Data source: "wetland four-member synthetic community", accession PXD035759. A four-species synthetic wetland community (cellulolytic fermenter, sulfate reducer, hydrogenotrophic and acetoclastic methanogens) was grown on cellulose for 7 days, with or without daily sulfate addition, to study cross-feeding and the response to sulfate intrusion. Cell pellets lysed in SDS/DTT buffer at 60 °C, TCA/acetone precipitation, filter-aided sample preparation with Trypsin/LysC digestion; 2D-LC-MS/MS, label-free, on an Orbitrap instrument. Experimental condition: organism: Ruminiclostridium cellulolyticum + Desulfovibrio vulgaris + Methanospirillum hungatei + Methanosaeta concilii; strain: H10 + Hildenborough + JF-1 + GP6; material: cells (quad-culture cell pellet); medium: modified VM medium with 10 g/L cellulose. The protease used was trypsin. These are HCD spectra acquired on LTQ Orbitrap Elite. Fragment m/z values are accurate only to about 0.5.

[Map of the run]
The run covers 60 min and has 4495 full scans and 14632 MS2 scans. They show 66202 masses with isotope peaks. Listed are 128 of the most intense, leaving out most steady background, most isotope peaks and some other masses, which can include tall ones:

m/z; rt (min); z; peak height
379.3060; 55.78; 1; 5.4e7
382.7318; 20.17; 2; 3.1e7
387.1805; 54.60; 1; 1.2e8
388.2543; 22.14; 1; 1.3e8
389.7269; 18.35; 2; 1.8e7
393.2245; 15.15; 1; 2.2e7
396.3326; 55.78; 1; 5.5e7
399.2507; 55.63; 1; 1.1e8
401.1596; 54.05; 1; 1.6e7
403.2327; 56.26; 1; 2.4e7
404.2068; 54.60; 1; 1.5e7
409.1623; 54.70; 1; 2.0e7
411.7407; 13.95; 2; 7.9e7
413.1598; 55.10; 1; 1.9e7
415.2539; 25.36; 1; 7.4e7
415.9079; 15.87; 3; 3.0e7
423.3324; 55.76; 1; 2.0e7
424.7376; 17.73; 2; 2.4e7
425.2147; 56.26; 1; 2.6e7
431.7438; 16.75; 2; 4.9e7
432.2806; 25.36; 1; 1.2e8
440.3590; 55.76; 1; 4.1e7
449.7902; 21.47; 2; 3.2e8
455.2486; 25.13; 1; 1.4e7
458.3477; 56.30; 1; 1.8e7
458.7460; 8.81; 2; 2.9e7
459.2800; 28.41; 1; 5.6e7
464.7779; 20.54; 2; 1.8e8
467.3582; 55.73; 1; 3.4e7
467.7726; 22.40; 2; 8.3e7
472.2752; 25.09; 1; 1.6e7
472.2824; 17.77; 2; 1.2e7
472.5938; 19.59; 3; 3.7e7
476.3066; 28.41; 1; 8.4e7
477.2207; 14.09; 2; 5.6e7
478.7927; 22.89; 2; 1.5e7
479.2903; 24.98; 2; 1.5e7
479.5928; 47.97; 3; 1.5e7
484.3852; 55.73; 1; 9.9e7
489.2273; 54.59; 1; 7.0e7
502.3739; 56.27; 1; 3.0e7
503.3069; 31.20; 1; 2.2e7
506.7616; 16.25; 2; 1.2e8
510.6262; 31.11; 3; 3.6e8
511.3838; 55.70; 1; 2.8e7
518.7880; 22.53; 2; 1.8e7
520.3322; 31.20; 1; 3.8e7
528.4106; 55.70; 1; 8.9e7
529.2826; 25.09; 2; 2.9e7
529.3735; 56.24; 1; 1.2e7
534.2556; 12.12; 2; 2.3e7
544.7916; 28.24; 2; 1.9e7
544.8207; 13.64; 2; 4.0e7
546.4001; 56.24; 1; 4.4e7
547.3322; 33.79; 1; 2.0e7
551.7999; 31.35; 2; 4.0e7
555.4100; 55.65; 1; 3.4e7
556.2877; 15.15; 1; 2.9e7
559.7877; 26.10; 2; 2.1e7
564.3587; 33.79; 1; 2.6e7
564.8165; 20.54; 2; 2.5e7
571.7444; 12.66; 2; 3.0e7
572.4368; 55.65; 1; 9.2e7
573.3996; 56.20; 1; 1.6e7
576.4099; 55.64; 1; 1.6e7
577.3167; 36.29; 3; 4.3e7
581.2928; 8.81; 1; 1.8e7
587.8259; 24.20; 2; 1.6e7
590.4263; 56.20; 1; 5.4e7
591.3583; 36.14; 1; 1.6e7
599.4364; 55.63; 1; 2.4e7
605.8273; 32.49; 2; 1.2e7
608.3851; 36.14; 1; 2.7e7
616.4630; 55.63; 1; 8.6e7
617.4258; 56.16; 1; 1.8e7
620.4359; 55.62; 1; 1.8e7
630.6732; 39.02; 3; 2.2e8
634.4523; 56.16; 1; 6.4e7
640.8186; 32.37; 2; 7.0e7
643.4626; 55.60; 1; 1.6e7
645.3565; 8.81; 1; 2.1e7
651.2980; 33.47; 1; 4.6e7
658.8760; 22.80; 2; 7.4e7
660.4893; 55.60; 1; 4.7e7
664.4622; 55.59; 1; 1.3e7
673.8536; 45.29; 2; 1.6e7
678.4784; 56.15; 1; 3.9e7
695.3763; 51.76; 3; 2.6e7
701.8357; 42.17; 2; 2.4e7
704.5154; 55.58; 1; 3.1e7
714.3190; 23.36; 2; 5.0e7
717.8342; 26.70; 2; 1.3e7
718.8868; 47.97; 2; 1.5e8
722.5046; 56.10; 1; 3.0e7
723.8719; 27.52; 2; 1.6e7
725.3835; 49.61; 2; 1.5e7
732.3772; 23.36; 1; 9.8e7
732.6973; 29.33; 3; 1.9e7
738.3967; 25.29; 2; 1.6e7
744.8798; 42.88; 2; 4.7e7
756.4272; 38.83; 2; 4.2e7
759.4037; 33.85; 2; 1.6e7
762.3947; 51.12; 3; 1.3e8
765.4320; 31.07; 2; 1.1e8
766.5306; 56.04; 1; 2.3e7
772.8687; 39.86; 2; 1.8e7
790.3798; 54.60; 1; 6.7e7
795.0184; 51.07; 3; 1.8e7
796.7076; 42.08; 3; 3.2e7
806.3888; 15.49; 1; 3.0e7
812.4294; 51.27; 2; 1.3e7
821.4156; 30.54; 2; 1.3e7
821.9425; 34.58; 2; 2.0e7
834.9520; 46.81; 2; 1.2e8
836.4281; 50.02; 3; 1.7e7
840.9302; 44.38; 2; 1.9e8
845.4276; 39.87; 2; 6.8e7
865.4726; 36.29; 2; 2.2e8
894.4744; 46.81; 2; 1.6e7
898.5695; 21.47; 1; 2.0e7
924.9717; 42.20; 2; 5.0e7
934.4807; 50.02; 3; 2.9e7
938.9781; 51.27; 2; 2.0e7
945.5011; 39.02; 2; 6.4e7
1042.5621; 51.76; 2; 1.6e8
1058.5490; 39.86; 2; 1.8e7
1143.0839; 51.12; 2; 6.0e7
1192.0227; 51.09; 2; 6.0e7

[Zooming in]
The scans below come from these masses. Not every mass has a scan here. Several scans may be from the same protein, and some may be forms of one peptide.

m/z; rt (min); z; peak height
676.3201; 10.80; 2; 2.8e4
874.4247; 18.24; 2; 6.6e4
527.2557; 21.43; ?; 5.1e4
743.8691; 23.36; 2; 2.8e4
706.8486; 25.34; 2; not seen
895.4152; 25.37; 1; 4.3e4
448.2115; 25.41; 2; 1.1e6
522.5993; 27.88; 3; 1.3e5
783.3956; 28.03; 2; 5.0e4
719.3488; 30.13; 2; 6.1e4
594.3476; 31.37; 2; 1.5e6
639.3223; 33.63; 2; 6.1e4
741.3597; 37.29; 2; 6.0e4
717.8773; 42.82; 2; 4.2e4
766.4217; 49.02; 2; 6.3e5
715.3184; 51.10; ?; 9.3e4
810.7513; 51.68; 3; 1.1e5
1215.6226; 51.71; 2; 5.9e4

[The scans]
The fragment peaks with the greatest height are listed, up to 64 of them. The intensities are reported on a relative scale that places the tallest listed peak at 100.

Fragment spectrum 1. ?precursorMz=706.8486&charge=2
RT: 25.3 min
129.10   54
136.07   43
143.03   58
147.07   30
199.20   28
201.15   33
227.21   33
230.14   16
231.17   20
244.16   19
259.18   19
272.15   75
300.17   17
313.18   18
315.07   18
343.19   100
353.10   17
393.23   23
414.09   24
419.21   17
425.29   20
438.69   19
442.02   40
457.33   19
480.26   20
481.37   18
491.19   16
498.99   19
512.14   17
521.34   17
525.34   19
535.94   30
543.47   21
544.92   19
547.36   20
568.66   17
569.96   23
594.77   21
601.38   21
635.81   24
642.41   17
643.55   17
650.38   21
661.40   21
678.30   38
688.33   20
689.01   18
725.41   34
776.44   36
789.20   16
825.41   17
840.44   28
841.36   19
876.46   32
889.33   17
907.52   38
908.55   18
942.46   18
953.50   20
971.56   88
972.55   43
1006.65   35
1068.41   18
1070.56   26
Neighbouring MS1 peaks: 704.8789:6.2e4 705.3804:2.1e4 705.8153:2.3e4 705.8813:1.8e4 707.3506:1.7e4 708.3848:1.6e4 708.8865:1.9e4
Peptide: AAEAVMDGFKVM(ox)K
Certainty: 99%
Protein: Adenosylhomocysteinase (ahcY, B8I477)
Fragment matches: 147.07 (y1+) | 393.23 (y3+) | 521.34 (y4+) | 725.41 (y6+) | 840.44 (y7+) | 971.56 (y8+) | 1070.56 (y9+) | 535.94 (y9++) | 635.81 (y11++) | 143.03 (b2+) | 272.15 (b3+) | 343.19 (b4+) | 688.33 (b7+) | 129.10 (y1-H2O+) | 650.38 (y5-H2O+) | 953.50 (y8-H2O+) | 244.16 (a3+) | 841.36 (y7+ iso1) | 972.55 (y8+ iso1)

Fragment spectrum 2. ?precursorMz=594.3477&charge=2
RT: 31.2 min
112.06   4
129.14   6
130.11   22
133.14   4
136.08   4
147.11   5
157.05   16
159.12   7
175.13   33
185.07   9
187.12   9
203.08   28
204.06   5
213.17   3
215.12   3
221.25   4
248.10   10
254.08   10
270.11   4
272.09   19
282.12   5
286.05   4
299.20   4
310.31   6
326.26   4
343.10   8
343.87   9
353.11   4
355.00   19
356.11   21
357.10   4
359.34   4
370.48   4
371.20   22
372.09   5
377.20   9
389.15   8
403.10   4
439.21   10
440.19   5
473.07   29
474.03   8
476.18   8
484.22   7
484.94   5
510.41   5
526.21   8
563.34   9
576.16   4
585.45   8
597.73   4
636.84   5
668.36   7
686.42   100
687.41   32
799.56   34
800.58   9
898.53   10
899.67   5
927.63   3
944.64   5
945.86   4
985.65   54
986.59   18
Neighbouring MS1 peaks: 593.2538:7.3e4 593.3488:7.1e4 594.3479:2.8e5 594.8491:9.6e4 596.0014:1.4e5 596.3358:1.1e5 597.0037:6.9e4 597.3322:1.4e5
Peptide: TTSVIPLVETK
Certainty: 99%
Protein: cellulase (Ccel_0920, B8I8Q5)
Fragment matches: 147.11 (y1+) | 248.10 (y2+) | 377.20 (y3+) | 476.18 (y4+) | 686.42 (y6+) | 343.87 (y6++) | 799.56 (y7+) | 898.53 (y8+) | 985.65 (y9+) | 203.08 (b2+) | 389.15 (b4+) | 129.14 (y1-H2O+) | 130.11 (y1-NH3+) | 668.36 (y6-H2O+) | 185.07 (b2-H2O+) | 272.09 (b3-H2O+) | 371.20 (b4-H2O+) | 175.13 (a2+) | 585.45 (p-H2O++) | 372.09 (b4-H2O+ iso1) | 687.41 (y6+ iso1) | 800.58 (y7+ iso1) | 899.67 (y8+ iso1) | 986.59 (y9+ iso1)

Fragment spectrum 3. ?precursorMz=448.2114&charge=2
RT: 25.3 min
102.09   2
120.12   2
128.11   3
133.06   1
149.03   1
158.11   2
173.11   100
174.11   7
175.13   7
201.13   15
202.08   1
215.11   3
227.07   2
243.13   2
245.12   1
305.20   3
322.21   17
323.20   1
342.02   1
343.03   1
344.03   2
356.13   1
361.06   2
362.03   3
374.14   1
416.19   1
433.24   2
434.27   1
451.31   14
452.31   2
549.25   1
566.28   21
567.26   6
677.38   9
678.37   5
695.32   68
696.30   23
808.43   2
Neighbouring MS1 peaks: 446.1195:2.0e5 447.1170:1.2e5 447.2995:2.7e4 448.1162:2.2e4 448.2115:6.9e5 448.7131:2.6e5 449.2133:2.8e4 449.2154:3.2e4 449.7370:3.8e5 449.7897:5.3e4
Peptide: SLEDEFR
Certainty: 99%
Protein: Adenosylhomocysteinase (ahcY, B8I477)
Fragment matches: 175.13 (y1+) | 322.21 (y2+) | 451.31 (y3+) | 566.28 (y4+) | 695.32 (y5+) | 201.13 (b2+) | 305.20 (y2-NH3+) | 677.38 (y5-H2O+) | 173.11 (a2+) | 452.31 (y3+ iso1) | 567.26 (y4+ iso1) | 696.30 (y5+ iso1)

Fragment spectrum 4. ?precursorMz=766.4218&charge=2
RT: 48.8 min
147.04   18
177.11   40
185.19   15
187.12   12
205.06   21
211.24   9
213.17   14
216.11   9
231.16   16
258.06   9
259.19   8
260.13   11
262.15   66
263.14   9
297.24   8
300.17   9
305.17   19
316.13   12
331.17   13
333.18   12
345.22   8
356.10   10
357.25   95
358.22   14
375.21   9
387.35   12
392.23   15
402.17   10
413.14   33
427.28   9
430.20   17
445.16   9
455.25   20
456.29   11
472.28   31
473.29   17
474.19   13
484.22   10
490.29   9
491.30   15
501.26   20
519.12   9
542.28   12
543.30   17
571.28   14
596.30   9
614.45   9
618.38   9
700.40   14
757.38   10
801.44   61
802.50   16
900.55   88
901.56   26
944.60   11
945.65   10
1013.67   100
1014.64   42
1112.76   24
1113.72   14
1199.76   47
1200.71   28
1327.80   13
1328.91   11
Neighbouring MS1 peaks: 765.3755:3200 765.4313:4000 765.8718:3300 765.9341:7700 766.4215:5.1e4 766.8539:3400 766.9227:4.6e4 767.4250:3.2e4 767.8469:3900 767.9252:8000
Peptide: GFGASVIVTEVDPIK
Certainty: 99%
Protein: Adenosylhomocysteinase (ahcY, B8I477)
Fragment matches: 147.04 (y1+) | 260.13 (y2+) | 357.25 (y3+) | 472.28 (y4+) | 571.28 (y5+) | 700.40 (y6+) | 801.44 (y7+) | 900.55 (y8+) | 1013.67 (y9+) | 1112.76 (y10+) | 1199.76 (y11+) | 1327.80 (y13+) | 205.06 (b2+) | 262.15 (b3+) | 333.18 (b4+) | 519.12 (b6+) | 455.25 (y4-NH3+) | 187.12 (b2-H2O+) | 402.17 (b5-H2O+) | 501.26 (b6-H2O+) | 177.11 (a2+) | 305.17 (a4+) | 392.23 (a5+) | 491.30 (a6+) | 757.38 (p-H2O++) | 358.22 (y3+ iso1) | 802.50 (y7+ iso1) | 901.56 (y8+ iso1) | 1014.64 (y9+ iso1) | 1113.72 (y10+ iso1) | 1200.71 (y11+ iso1) | 1328.91 (y13+ iso1)

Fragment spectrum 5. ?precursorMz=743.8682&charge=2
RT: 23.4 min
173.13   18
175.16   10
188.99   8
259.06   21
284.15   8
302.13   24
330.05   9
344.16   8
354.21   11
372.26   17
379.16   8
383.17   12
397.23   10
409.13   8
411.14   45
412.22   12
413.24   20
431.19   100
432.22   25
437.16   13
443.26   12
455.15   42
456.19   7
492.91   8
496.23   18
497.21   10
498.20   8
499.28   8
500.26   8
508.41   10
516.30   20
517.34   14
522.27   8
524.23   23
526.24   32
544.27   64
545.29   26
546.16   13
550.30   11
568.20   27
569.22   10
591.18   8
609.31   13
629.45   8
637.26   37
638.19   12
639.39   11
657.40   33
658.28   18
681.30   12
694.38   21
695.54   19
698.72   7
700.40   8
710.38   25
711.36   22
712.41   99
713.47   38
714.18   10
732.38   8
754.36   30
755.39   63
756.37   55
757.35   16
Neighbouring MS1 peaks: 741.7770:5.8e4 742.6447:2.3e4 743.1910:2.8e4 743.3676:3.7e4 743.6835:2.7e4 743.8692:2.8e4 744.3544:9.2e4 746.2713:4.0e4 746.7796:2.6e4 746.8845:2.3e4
Peptide: no reliable match

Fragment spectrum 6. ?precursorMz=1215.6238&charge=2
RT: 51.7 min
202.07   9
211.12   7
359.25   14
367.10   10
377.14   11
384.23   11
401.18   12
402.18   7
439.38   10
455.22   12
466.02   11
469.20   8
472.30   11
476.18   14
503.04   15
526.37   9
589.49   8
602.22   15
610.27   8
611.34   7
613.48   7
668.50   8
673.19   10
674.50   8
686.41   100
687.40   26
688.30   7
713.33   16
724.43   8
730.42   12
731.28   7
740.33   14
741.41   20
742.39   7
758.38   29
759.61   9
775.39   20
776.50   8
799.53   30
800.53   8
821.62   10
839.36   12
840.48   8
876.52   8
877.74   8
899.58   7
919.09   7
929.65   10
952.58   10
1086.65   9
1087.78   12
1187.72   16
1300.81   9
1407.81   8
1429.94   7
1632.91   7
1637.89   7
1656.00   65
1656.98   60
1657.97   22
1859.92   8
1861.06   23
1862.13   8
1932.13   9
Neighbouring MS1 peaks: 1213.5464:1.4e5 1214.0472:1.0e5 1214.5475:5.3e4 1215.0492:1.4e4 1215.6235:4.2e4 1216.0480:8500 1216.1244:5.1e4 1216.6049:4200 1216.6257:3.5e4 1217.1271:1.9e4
Relative to scan 2, this peptide measures about 1242.55 Da heavier. The peaks in common include that scan's y3+, y4+, y6+ and y7+.
Peptide: GNNDVAGFPQ(deam)ELTTSVIPLVETK
Certainty: 95%
Protein: cellulase (Ccel_0920, B8I8Q5)
Fragment matches: 377.14 (y3+) | 476.18 (y4+) | 589.49 (y5+) | 686.41 (y6+) | 799.53 (y7+) | 1086.65 (y10+) | 1187.72 (y11+) | 1300.81 (y12+) | 1429.94 (y13+) | 1656.00 (y15+) | 1859.92 (y17+) | 401.18 (b4+) | 775.39 (b8+) | 359.25 (y3-H2O+) | 668.50 (y6-H2O+) | 1637.89 (y15-H2O+) | 384.23 (b4-NH3+) | 610.27 (b7-H2O+) | 758.38 (b8-NH3+) | 472.30 (a5+) | 687.40 (y6+ iso1) | 776.50 (b8+ iso1) | 800.53 (y7+ iso1) | 1656.98 (y15+ iso1)

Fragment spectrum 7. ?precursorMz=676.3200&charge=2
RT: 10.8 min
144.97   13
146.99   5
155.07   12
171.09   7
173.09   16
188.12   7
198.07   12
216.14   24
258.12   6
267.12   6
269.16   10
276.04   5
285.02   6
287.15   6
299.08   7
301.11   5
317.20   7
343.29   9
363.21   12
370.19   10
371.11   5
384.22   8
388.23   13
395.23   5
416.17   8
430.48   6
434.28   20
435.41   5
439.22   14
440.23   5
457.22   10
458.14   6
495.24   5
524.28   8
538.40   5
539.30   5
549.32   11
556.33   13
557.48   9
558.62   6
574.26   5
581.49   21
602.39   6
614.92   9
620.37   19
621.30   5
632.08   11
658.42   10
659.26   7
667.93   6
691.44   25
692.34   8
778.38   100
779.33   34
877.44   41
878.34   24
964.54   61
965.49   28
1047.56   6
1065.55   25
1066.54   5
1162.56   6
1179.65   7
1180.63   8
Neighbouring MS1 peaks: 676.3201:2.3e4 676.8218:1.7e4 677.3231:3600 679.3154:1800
Peptide: ATNTSVSAADASEK
Certainty: 99%
Protein: cellulase (Ccel_0920, B8I8Q5)
Fragment matches: 363.21 (y3+) | 434.28 (y4+) | 549.32 (y5+) | 620.37 (y6+) | 691.44 (y7+) | 778.38 (y8+) | 877.44 (y9+) | 439.22 (y9++) | 964.54 (y10+) | 1065.55 (y11+) | 1179.65 (y12+) | 173.09 (b2+) | 287.15 (b3+) | 388.23 (b4+) | 574.26 (b6+) | 258.12 (y2-H2O+) | 416.17 (y4-H2O+) | 602.39 (y6-H2O+) | 1047.56 (y11-H2O+) | 1162.56 (y12-NH3+) | 581.49 (y12-H2O++) | 632.08 (y13-H2O++) | 155.07 (b2-H2O+) | 269.16 (b3-H2O+) | 370.19 (b4-H2O+) | 457.22 (b5-H2O+) | 556.33 (b6-H2O+) | 435.41 (y4+ iso1) | 621.30 (y6+ iso1) | 692.34 (y7+ iso1) | 779.33 (y8+ iso1) | 878.34 (y9+ iso1) | 965.49 (y10+ iso1) | 1066.54 (y11+ iso1)

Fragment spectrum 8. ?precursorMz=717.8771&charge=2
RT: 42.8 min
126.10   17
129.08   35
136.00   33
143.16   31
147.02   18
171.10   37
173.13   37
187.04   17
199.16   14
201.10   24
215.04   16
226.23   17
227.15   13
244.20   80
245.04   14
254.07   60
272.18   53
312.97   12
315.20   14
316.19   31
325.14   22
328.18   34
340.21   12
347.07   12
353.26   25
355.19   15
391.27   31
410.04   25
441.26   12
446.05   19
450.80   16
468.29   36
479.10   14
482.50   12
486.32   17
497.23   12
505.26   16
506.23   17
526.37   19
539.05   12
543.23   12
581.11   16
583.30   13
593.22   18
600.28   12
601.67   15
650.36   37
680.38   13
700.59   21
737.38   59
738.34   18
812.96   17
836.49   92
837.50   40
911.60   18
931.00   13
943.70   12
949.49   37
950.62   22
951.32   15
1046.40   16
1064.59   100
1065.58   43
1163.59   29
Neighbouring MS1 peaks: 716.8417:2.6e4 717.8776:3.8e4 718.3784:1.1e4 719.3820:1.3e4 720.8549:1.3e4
Peptide: GLTVDIVSGSDFPK
Certainty: 99%
Protein: Small GTP-binding protein (Ccel_3103, B8I069)
Fragment matches: 147.02 (y1+) | 391.27 (y3+) | 506.23 (y4+) | 593.22 (y5+) | 650.36 (y6+) | 737.38 (y7+) | 836.49 (y8+) | 949.49 (y9+) | 1064.59 (y10+) | 1163.59 (y11+) | 171.10 (b2+) | 272.18 (b3+) | 486.32 (b5+) | 129.08 (y1-H2O+) | 226.23 (y2-H2O+) | 353.26 (b4-H2O+) | 468.29 (b5-H2O+) | 911.60 (b10-H2O+) | 143.16 (a2+) | 244.20 (y2+ or a3+) | 680.38 (b7-H2O+ or y13-H2O++) | 738.34 (y7+ iso1) | 837.50 (y8+ iso1) | 950.62 (y9+ iso1) | 1065.58 (y10+ iso1)

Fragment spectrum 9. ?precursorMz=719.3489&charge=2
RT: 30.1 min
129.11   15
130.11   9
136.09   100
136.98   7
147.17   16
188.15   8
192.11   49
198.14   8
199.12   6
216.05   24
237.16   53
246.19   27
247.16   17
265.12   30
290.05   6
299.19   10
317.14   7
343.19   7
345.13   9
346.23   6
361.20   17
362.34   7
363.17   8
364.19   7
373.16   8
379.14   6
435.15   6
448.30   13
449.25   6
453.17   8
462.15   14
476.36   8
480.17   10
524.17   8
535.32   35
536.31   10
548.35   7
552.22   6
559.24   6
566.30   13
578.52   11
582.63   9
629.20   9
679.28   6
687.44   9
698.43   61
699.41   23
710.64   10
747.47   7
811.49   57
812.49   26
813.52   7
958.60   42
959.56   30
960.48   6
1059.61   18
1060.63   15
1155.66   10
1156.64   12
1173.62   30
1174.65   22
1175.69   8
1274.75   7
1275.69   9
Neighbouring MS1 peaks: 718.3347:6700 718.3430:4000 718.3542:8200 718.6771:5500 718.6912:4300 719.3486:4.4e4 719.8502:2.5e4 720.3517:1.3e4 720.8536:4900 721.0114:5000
Peptide: YTNTFIYSSDVK
Certainty: 99%
Protein: cellulase (Ccel_0920, B8I8Q5)
Fragment matches: 147.17 (y1+) | 246.19 (y2+) | 448.30 (y4+) | 535.32 (y5+) | 698.43 (y6+) | 811.49 (y7+) | 958.60 (y8+) | 1059.61 (y9+) | 1173.62 (y10+) | 265.12 (b2+) | 379.14 (b3+) | 480.17 (b4+) | 129.11 (y1-H2O+) | 343.19 (y3-H2O+) | 1155.66 (y10-H2O+) | 1156.64 (y10-NH3+) | 578.52 (y10-H2O++) | 462.15 (b4-H2O+) | 237.16 (a2+) | 361.20 (b3-H2O+ or y3+) | 710.64 (p-H2O++) | 536.31 (y5+ iso1) | 699.41 (y6+ iso1) | 812.49 (y7+ iso1) | 959.56 (y8+ iso1) | 1060.63 (y9+ iso1) | 1174.65 (y10+ iso1)

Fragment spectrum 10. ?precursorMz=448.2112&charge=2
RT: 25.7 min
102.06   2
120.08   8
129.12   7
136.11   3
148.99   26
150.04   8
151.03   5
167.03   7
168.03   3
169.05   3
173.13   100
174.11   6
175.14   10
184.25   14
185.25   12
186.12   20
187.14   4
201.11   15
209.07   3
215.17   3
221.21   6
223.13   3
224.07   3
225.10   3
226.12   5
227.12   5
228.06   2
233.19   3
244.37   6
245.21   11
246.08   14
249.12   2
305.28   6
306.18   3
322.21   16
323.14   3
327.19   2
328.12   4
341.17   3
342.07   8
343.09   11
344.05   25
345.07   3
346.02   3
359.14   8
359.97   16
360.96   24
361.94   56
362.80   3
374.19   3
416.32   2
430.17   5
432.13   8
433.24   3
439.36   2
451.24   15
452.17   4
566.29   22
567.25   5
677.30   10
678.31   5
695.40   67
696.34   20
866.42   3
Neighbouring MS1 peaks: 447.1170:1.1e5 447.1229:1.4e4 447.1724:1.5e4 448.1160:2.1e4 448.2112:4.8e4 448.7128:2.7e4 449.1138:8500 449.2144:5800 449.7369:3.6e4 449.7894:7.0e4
Same precursor as scan 3 and at about the same time. The peaks in common include scan 3's b2+, y1+, y2+, y3+, y4+ and y5+.
Peptide: SLEDEFR
Certainty: 99%
Protein: Adenosylhomocysteinase (ahcY, B8I477)
Fragment matches: 175.14 (y1+) | 322.21 (y2+) | 451.24 (y3+) | 566.29 (y4+) | 695.40 (y5+) | 201.11 (b2+) | 677.30 (y5-H2O+) | 173.13 (a2+) | 120.08 (imm. F) | 452.17 (y3+ iso1) | 567.25 (y4+ iso1) | 696.34 (y5+ iso1)

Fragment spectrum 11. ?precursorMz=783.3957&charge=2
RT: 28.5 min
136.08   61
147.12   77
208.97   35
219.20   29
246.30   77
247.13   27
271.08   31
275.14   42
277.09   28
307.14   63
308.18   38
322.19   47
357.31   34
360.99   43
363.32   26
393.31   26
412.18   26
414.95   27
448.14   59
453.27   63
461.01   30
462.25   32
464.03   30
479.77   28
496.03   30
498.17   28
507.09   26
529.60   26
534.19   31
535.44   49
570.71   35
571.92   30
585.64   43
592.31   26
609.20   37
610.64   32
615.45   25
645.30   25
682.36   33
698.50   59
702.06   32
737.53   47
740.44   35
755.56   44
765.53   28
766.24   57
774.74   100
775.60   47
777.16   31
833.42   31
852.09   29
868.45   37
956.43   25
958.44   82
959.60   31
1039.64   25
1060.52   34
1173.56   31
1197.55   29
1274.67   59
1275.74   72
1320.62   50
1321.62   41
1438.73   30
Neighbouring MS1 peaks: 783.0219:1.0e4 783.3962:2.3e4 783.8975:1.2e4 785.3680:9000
Relative to scan 9, this peptide measures about 128.09 Da heavier. Recurring here: that scan's y1+, y2+, y4+, y5+, y6+, y8+ and y10+. Shifted by that mass: that scan's b2+ to 393.31 (b3+ here), b3+ to 507.09 (b4+ here).
Peptide: KYTNTFIYSSDVK
Certainty: 99%
Protein: cellulase (Ccel_0920, B8I8Q5)
Fragment matches: 147.12 (y1+) | 246.30 (y2+) | 360.99 (y3+) | 448.14 (y4+) | 535.44 (y5+) | 698.50 (y6+) | 958.44 (y8+) | 479.77 (y8++) | 1173.56 (y10+) | 1274.67 (y11+) | 393.31 (b3+) | 507.09 (b4+) | 755.56 (b6+) | 868.45 (b7+) | 1320.62 (b11+) | 275.14 (b2-NH3+) | 774.74 (p-H2O++) | 136.08 (imm. Y) | 959.60 (y8+ iso1) | 1321.62 (b11+ iso1)

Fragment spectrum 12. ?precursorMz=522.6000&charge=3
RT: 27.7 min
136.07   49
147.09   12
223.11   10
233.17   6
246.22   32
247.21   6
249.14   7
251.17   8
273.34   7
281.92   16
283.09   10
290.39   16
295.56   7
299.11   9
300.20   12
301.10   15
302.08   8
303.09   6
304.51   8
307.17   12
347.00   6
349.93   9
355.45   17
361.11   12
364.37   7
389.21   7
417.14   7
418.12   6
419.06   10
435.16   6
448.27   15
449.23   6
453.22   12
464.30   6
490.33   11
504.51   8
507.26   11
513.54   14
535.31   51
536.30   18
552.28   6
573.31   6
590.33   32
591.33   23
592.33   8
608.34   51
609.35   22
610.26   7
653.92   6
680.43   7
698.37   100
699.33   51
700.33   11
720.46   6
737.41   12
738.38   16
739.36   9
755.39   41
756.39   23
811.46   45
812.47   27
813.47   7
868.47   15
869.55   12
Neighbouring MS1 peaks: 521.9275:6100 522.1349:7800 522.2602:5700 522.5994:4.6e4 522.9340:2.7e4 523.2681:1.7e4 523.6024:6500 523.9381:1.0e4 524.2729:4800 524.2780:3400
The same neutral mass as scan 11, in a different charge state. Shared peaks include that scan's b6+, b7+, y1+, y2+, y3+, y4+, y5+ and y6+.
Peptide: KYTNTFIYSSDVK
Certainty: 99%
Protein: cellulase (Ccel_0920, B8I8Q5)
Fragment matches: 147.09 (y1+) | 246.22 (y2+) | 361.11 (y3+) | 448.27 (y4+) | 535.31 (y5+) | 698.37 (y6+) | 349.93 (y6++) | 811.46 (y7+) | 507.26 (b4+) | 608.34 (b5+) | 755.39 (b6+) | 868.47 (b7+) | 490.33 (b4-NH3+) | 590.33 (b5-H2O+) | 737.41 (b6-H2O+) | 738.38 (b6-NH3+) | 136.07 (imm. Y) | 449.23 (y4+ iso1) | 536.30 (y5+ iso1) | 609.35 (b5+ iso1) | 699.33 (y6+ iso1) | 739.36 (b6-NH3+ iso1) | 756.39 (b6+ iso1) | 812.47 (y7+ iso1)

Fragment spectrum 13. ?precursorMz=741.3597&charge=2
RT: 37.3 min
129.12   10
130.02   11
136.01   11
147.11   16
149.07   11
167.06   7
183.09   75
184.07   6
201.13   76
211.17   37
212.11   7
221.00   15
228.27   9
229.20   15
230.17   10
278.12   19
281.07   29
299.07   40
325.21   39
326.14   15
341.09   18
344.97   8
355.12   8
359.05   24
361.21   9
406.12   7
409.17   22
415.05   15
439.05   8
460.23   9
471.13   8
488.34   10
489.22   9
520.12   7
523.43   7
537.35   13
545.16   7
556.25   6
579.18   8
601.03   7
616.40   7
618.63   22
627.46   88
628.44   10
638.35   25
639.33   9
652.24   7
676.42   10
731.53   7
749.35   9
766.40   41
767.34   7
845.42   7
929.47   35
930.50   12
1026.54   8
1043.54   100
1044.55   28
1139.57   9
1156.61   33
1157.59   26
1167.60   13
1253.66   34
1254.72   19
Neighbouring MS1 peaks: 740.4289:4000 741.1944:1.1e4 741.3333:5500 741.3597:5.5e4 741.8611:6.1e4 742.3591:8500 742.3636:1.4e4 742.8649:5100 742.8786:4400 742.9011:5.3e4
Peptide: DLPLNYQTQMMK
Certainty: 99%
Protein: Acetyl-CoA decarbonylase/synthase complex subunit alpha (cdhA, F4C0K8, Methanothrix soehngenii)
Fragment matches: 147.11 (y1+) | 278.12 (y2+) | 409.17 (y3+) | 537.35 (y4+) | 638.35 (y5+) | 766.40 (y6+) | 929.47 (y7+) | 1043.54 (y8+) | 1156.61 (y9+) | 1253.66 (y10+) | 627.46 (y10++) | 229.20 (b2+) | 129.12 (y1-H2O+) | 520.12 (y4-NH3+) | 749.35 (y6-NH3+) | 1026.54 (y8-NH3+) | 1139.57 (y9-NH3+) | 211.17 (b2-H2O+) | 201.13 (a2+) | 136.01 (imm. Y) | 639.33 (y5+ iso1) | 767.34 (y6+ iso1) | 930.50 (y7+ iso1) | 1044.55 (y8+ iso1) | 1157.59 (y9+ iso1) | 1254.72 (y10+ iso1)

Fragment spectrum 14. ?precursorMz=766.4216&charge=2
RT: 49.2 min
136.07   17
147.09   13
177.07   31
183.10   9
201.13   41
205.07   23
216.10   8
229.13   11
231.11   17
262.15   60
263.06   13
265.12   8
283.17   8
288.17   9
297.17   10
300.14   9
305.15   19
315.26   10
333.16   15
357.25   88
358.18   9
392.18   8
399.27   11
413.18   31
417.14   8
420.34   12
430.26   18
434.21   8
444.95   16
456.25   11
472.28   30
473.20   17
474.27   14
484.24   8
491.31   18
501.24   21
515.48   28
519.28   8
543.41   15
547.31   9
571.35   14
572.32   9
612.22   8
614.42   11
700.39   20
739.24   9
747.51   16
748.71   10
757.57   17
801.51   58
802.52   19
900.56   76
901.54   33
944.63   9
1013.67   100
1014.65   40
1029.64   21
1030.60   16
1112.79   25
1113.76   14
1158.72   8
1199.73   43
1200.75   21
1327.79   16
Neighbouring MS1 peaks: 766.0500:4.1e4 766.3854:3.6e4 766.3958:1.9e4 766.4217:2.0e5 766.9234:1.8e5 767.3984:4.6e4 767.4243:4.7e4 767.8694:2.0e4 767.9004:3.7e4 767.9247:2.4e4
The same precursor as scan 4 and at about the same time. Recurring here: that scan's y5+, y6+, y7+, y8+, y9+, y10+, y11+ and y13+.
Peptide: GFGASVIVTEVDPIK
Certainty: 99%
Protein: Adenosylhomocysteinase (ahcY, B8I477)
Fragment matches: 147.09 (y1+) | 357.25 (y3+) | 472.28 (y4+) | 571.35 (y5+) | 700.39 (y6+) | 801.51 (y7+) | 900.56 (y8+) | 1013.67 (y9+) | 1112.79 (y10+) | 1199.73 (y11+) | 1327.79 (y13+) | 205.07 (b2+) | 262.15 (b3+) | 333.16 (b4+) | 420.34 (b5+) | 519.28 (b6+) | 315.26 (b4-H2O+) | 501.24 (b6-H2O+) | 614.42 (b7-H2O+) | 177.07 (a2+) | 305.15 (a4+) | 392.18 (a5+) | 491.31 (a6+) | 757.57 (p-H2O++) | 358.18 (y3+ iso1) | 802.52 (y7+ iso1) | 901.54 (y8+ iso1) | 1014.65 (y9+ iso1) | 1113.76 (y10+ iso1) | 1200.75 (y11+ iso1)

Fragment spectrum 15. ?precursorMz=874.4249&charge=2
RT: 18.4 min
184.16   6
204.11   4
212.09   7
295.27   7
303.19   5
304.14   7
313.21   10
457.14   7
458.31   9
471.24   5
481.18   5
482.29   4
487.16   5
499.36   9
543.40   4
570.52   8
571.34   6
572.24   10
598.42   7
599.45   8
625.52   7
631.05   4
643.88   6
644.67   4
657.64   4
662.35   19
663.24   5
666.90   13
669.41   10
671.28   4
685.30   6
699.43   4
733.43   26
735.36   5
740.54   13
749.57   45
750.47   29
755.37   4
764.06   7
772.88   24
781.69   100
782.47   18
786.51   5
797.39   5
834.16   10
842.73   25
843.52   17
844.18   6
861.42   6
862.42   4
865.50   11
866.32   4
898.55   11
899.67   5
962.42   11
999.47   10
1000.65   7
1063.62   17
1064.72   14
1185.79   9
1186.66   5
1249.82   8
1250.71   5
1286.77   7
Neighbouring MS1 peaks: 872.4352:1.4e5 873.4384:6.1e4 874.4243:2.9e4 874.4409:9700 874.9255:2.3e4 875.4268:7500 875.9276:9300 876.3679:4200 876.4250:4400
Peptide: unidentified

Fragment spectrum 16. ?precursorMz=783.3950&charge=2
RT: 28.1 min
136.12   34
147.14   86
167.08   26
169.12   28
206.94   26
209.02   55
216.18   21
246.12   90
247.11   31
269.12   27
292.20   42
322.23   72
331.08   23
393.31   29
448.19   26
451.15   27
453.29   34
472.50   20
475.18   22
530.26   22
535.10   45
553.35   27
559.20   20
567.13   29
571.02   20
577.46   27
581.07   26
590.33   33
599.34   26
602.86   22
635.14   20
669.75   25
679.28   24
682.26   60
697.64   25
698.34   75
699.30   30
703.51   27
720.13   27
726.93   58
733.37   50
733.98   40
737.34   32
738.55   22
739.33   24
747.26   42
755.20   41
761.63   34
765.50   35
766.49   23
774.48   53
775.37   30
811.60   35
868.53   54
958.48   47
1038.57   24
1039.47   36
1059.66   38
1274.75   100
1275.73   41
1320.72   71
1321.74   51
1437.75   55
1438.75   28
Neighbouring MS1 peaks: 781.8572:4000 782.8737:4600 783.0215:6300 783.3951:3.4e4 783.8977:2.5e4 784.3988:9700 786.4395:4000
Same precursor as scan 11 and at about the same time. The peaks in common include scan 11's b11+, y1+, y2+, y4+, y5+, y6+, y8+ and y11+.
Peptide: KYTNTFIYSSDVK
Certainty: 99%
Protein: cellulase (Ccel_0920, B8I8Q5)
Fragment matches: 147.14 (y1+) | 246.12 (y2+) | 448.19 (y4+) | 535.10 (y5+) | 698.34 (y6+) | 811.60 (y7+) | 958.48 (y8+) | 1059.66 (y9+) | 530.26 (y9++) | 1274.75 (y11+) | 1437.75 (y12+) | 292.20 (b2+) | 393.31 (b3+) | 755.20 (b6+) | 868.53 (b7+) | 1320.72 (b11+) | 590.33 (b5-H2O+) | 737.34 (b6-H2O+) | 774.48 (p-H2O++) | 136.12 (imm. Y) | 699.30 (y6+ iso1) | 1275.73 (y11+ iso1) | 1321.74 (b11+ iso1) | 1438.75 (y12+ iso1)

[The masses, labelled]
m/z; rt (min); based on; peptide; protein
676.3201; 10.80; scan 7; ATNTSVSAADASEK; cellulase (B8I8Q5)
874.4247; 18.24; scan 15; unassigned; -
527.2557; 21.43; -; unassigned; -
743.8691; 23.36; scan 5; unassigned; -
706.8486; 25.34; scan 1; AAEAVMDGFKVM(ox)K; ahcY
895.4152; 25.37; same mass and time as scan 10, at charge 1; SLEDEFR; ahcY
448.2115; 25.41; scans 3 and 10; SLEDEFR; ahcY
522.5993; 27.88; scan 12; KYTNTFIYSSDVK; cellulase (B8I8Q5)
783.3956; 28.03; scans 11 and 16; KYTNTFIYSSDVK; cellulase (B8I8Q5)
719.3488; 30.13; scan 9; YTNTFIYSSDVK; cellulase (B8I8Q5)
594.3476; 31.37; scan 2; TTSVIPLVETK; cellulase (B8I8Q5)
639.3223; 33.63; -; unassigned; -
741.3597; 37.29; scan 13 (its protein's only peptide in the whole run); DLPLNYQTQMMK; cdhA (rests on one peptide)
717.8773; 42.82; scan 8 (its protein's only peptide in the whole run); GLTVDIVSGSDFPK; Small GTP-binding protein (B8I069) (rests on one peptide)
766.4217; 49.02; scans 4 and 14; GFGASVIVTEVDPIK; ahcY
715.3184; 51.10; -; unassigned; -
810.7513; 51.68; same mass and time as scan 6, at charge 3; GNNDVAGFPQ(deam)ELTTSVIPLVETK; cellulase (B8I8Q5)
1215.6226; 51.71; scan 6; GNNDVAGFPQ(deam)ELTTSVIPLVETK; cellulase (B8I8Q5)

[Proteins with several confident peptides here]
- Scans 1, 3, 4, 10 and 14: 3 peptides of Adenosylhomocysteinase (ahcY, B8I477). These scans cover residues 30-36 and 227-254 of its 415 residues.
- Scans 2, 6, 7, 9, 11, 12 and 16: 5 peptides of cellulase (Ccel_0920, B8I8Q5). These scans cover residues 26-39, 141-163 and 275-287 of its 391 residues.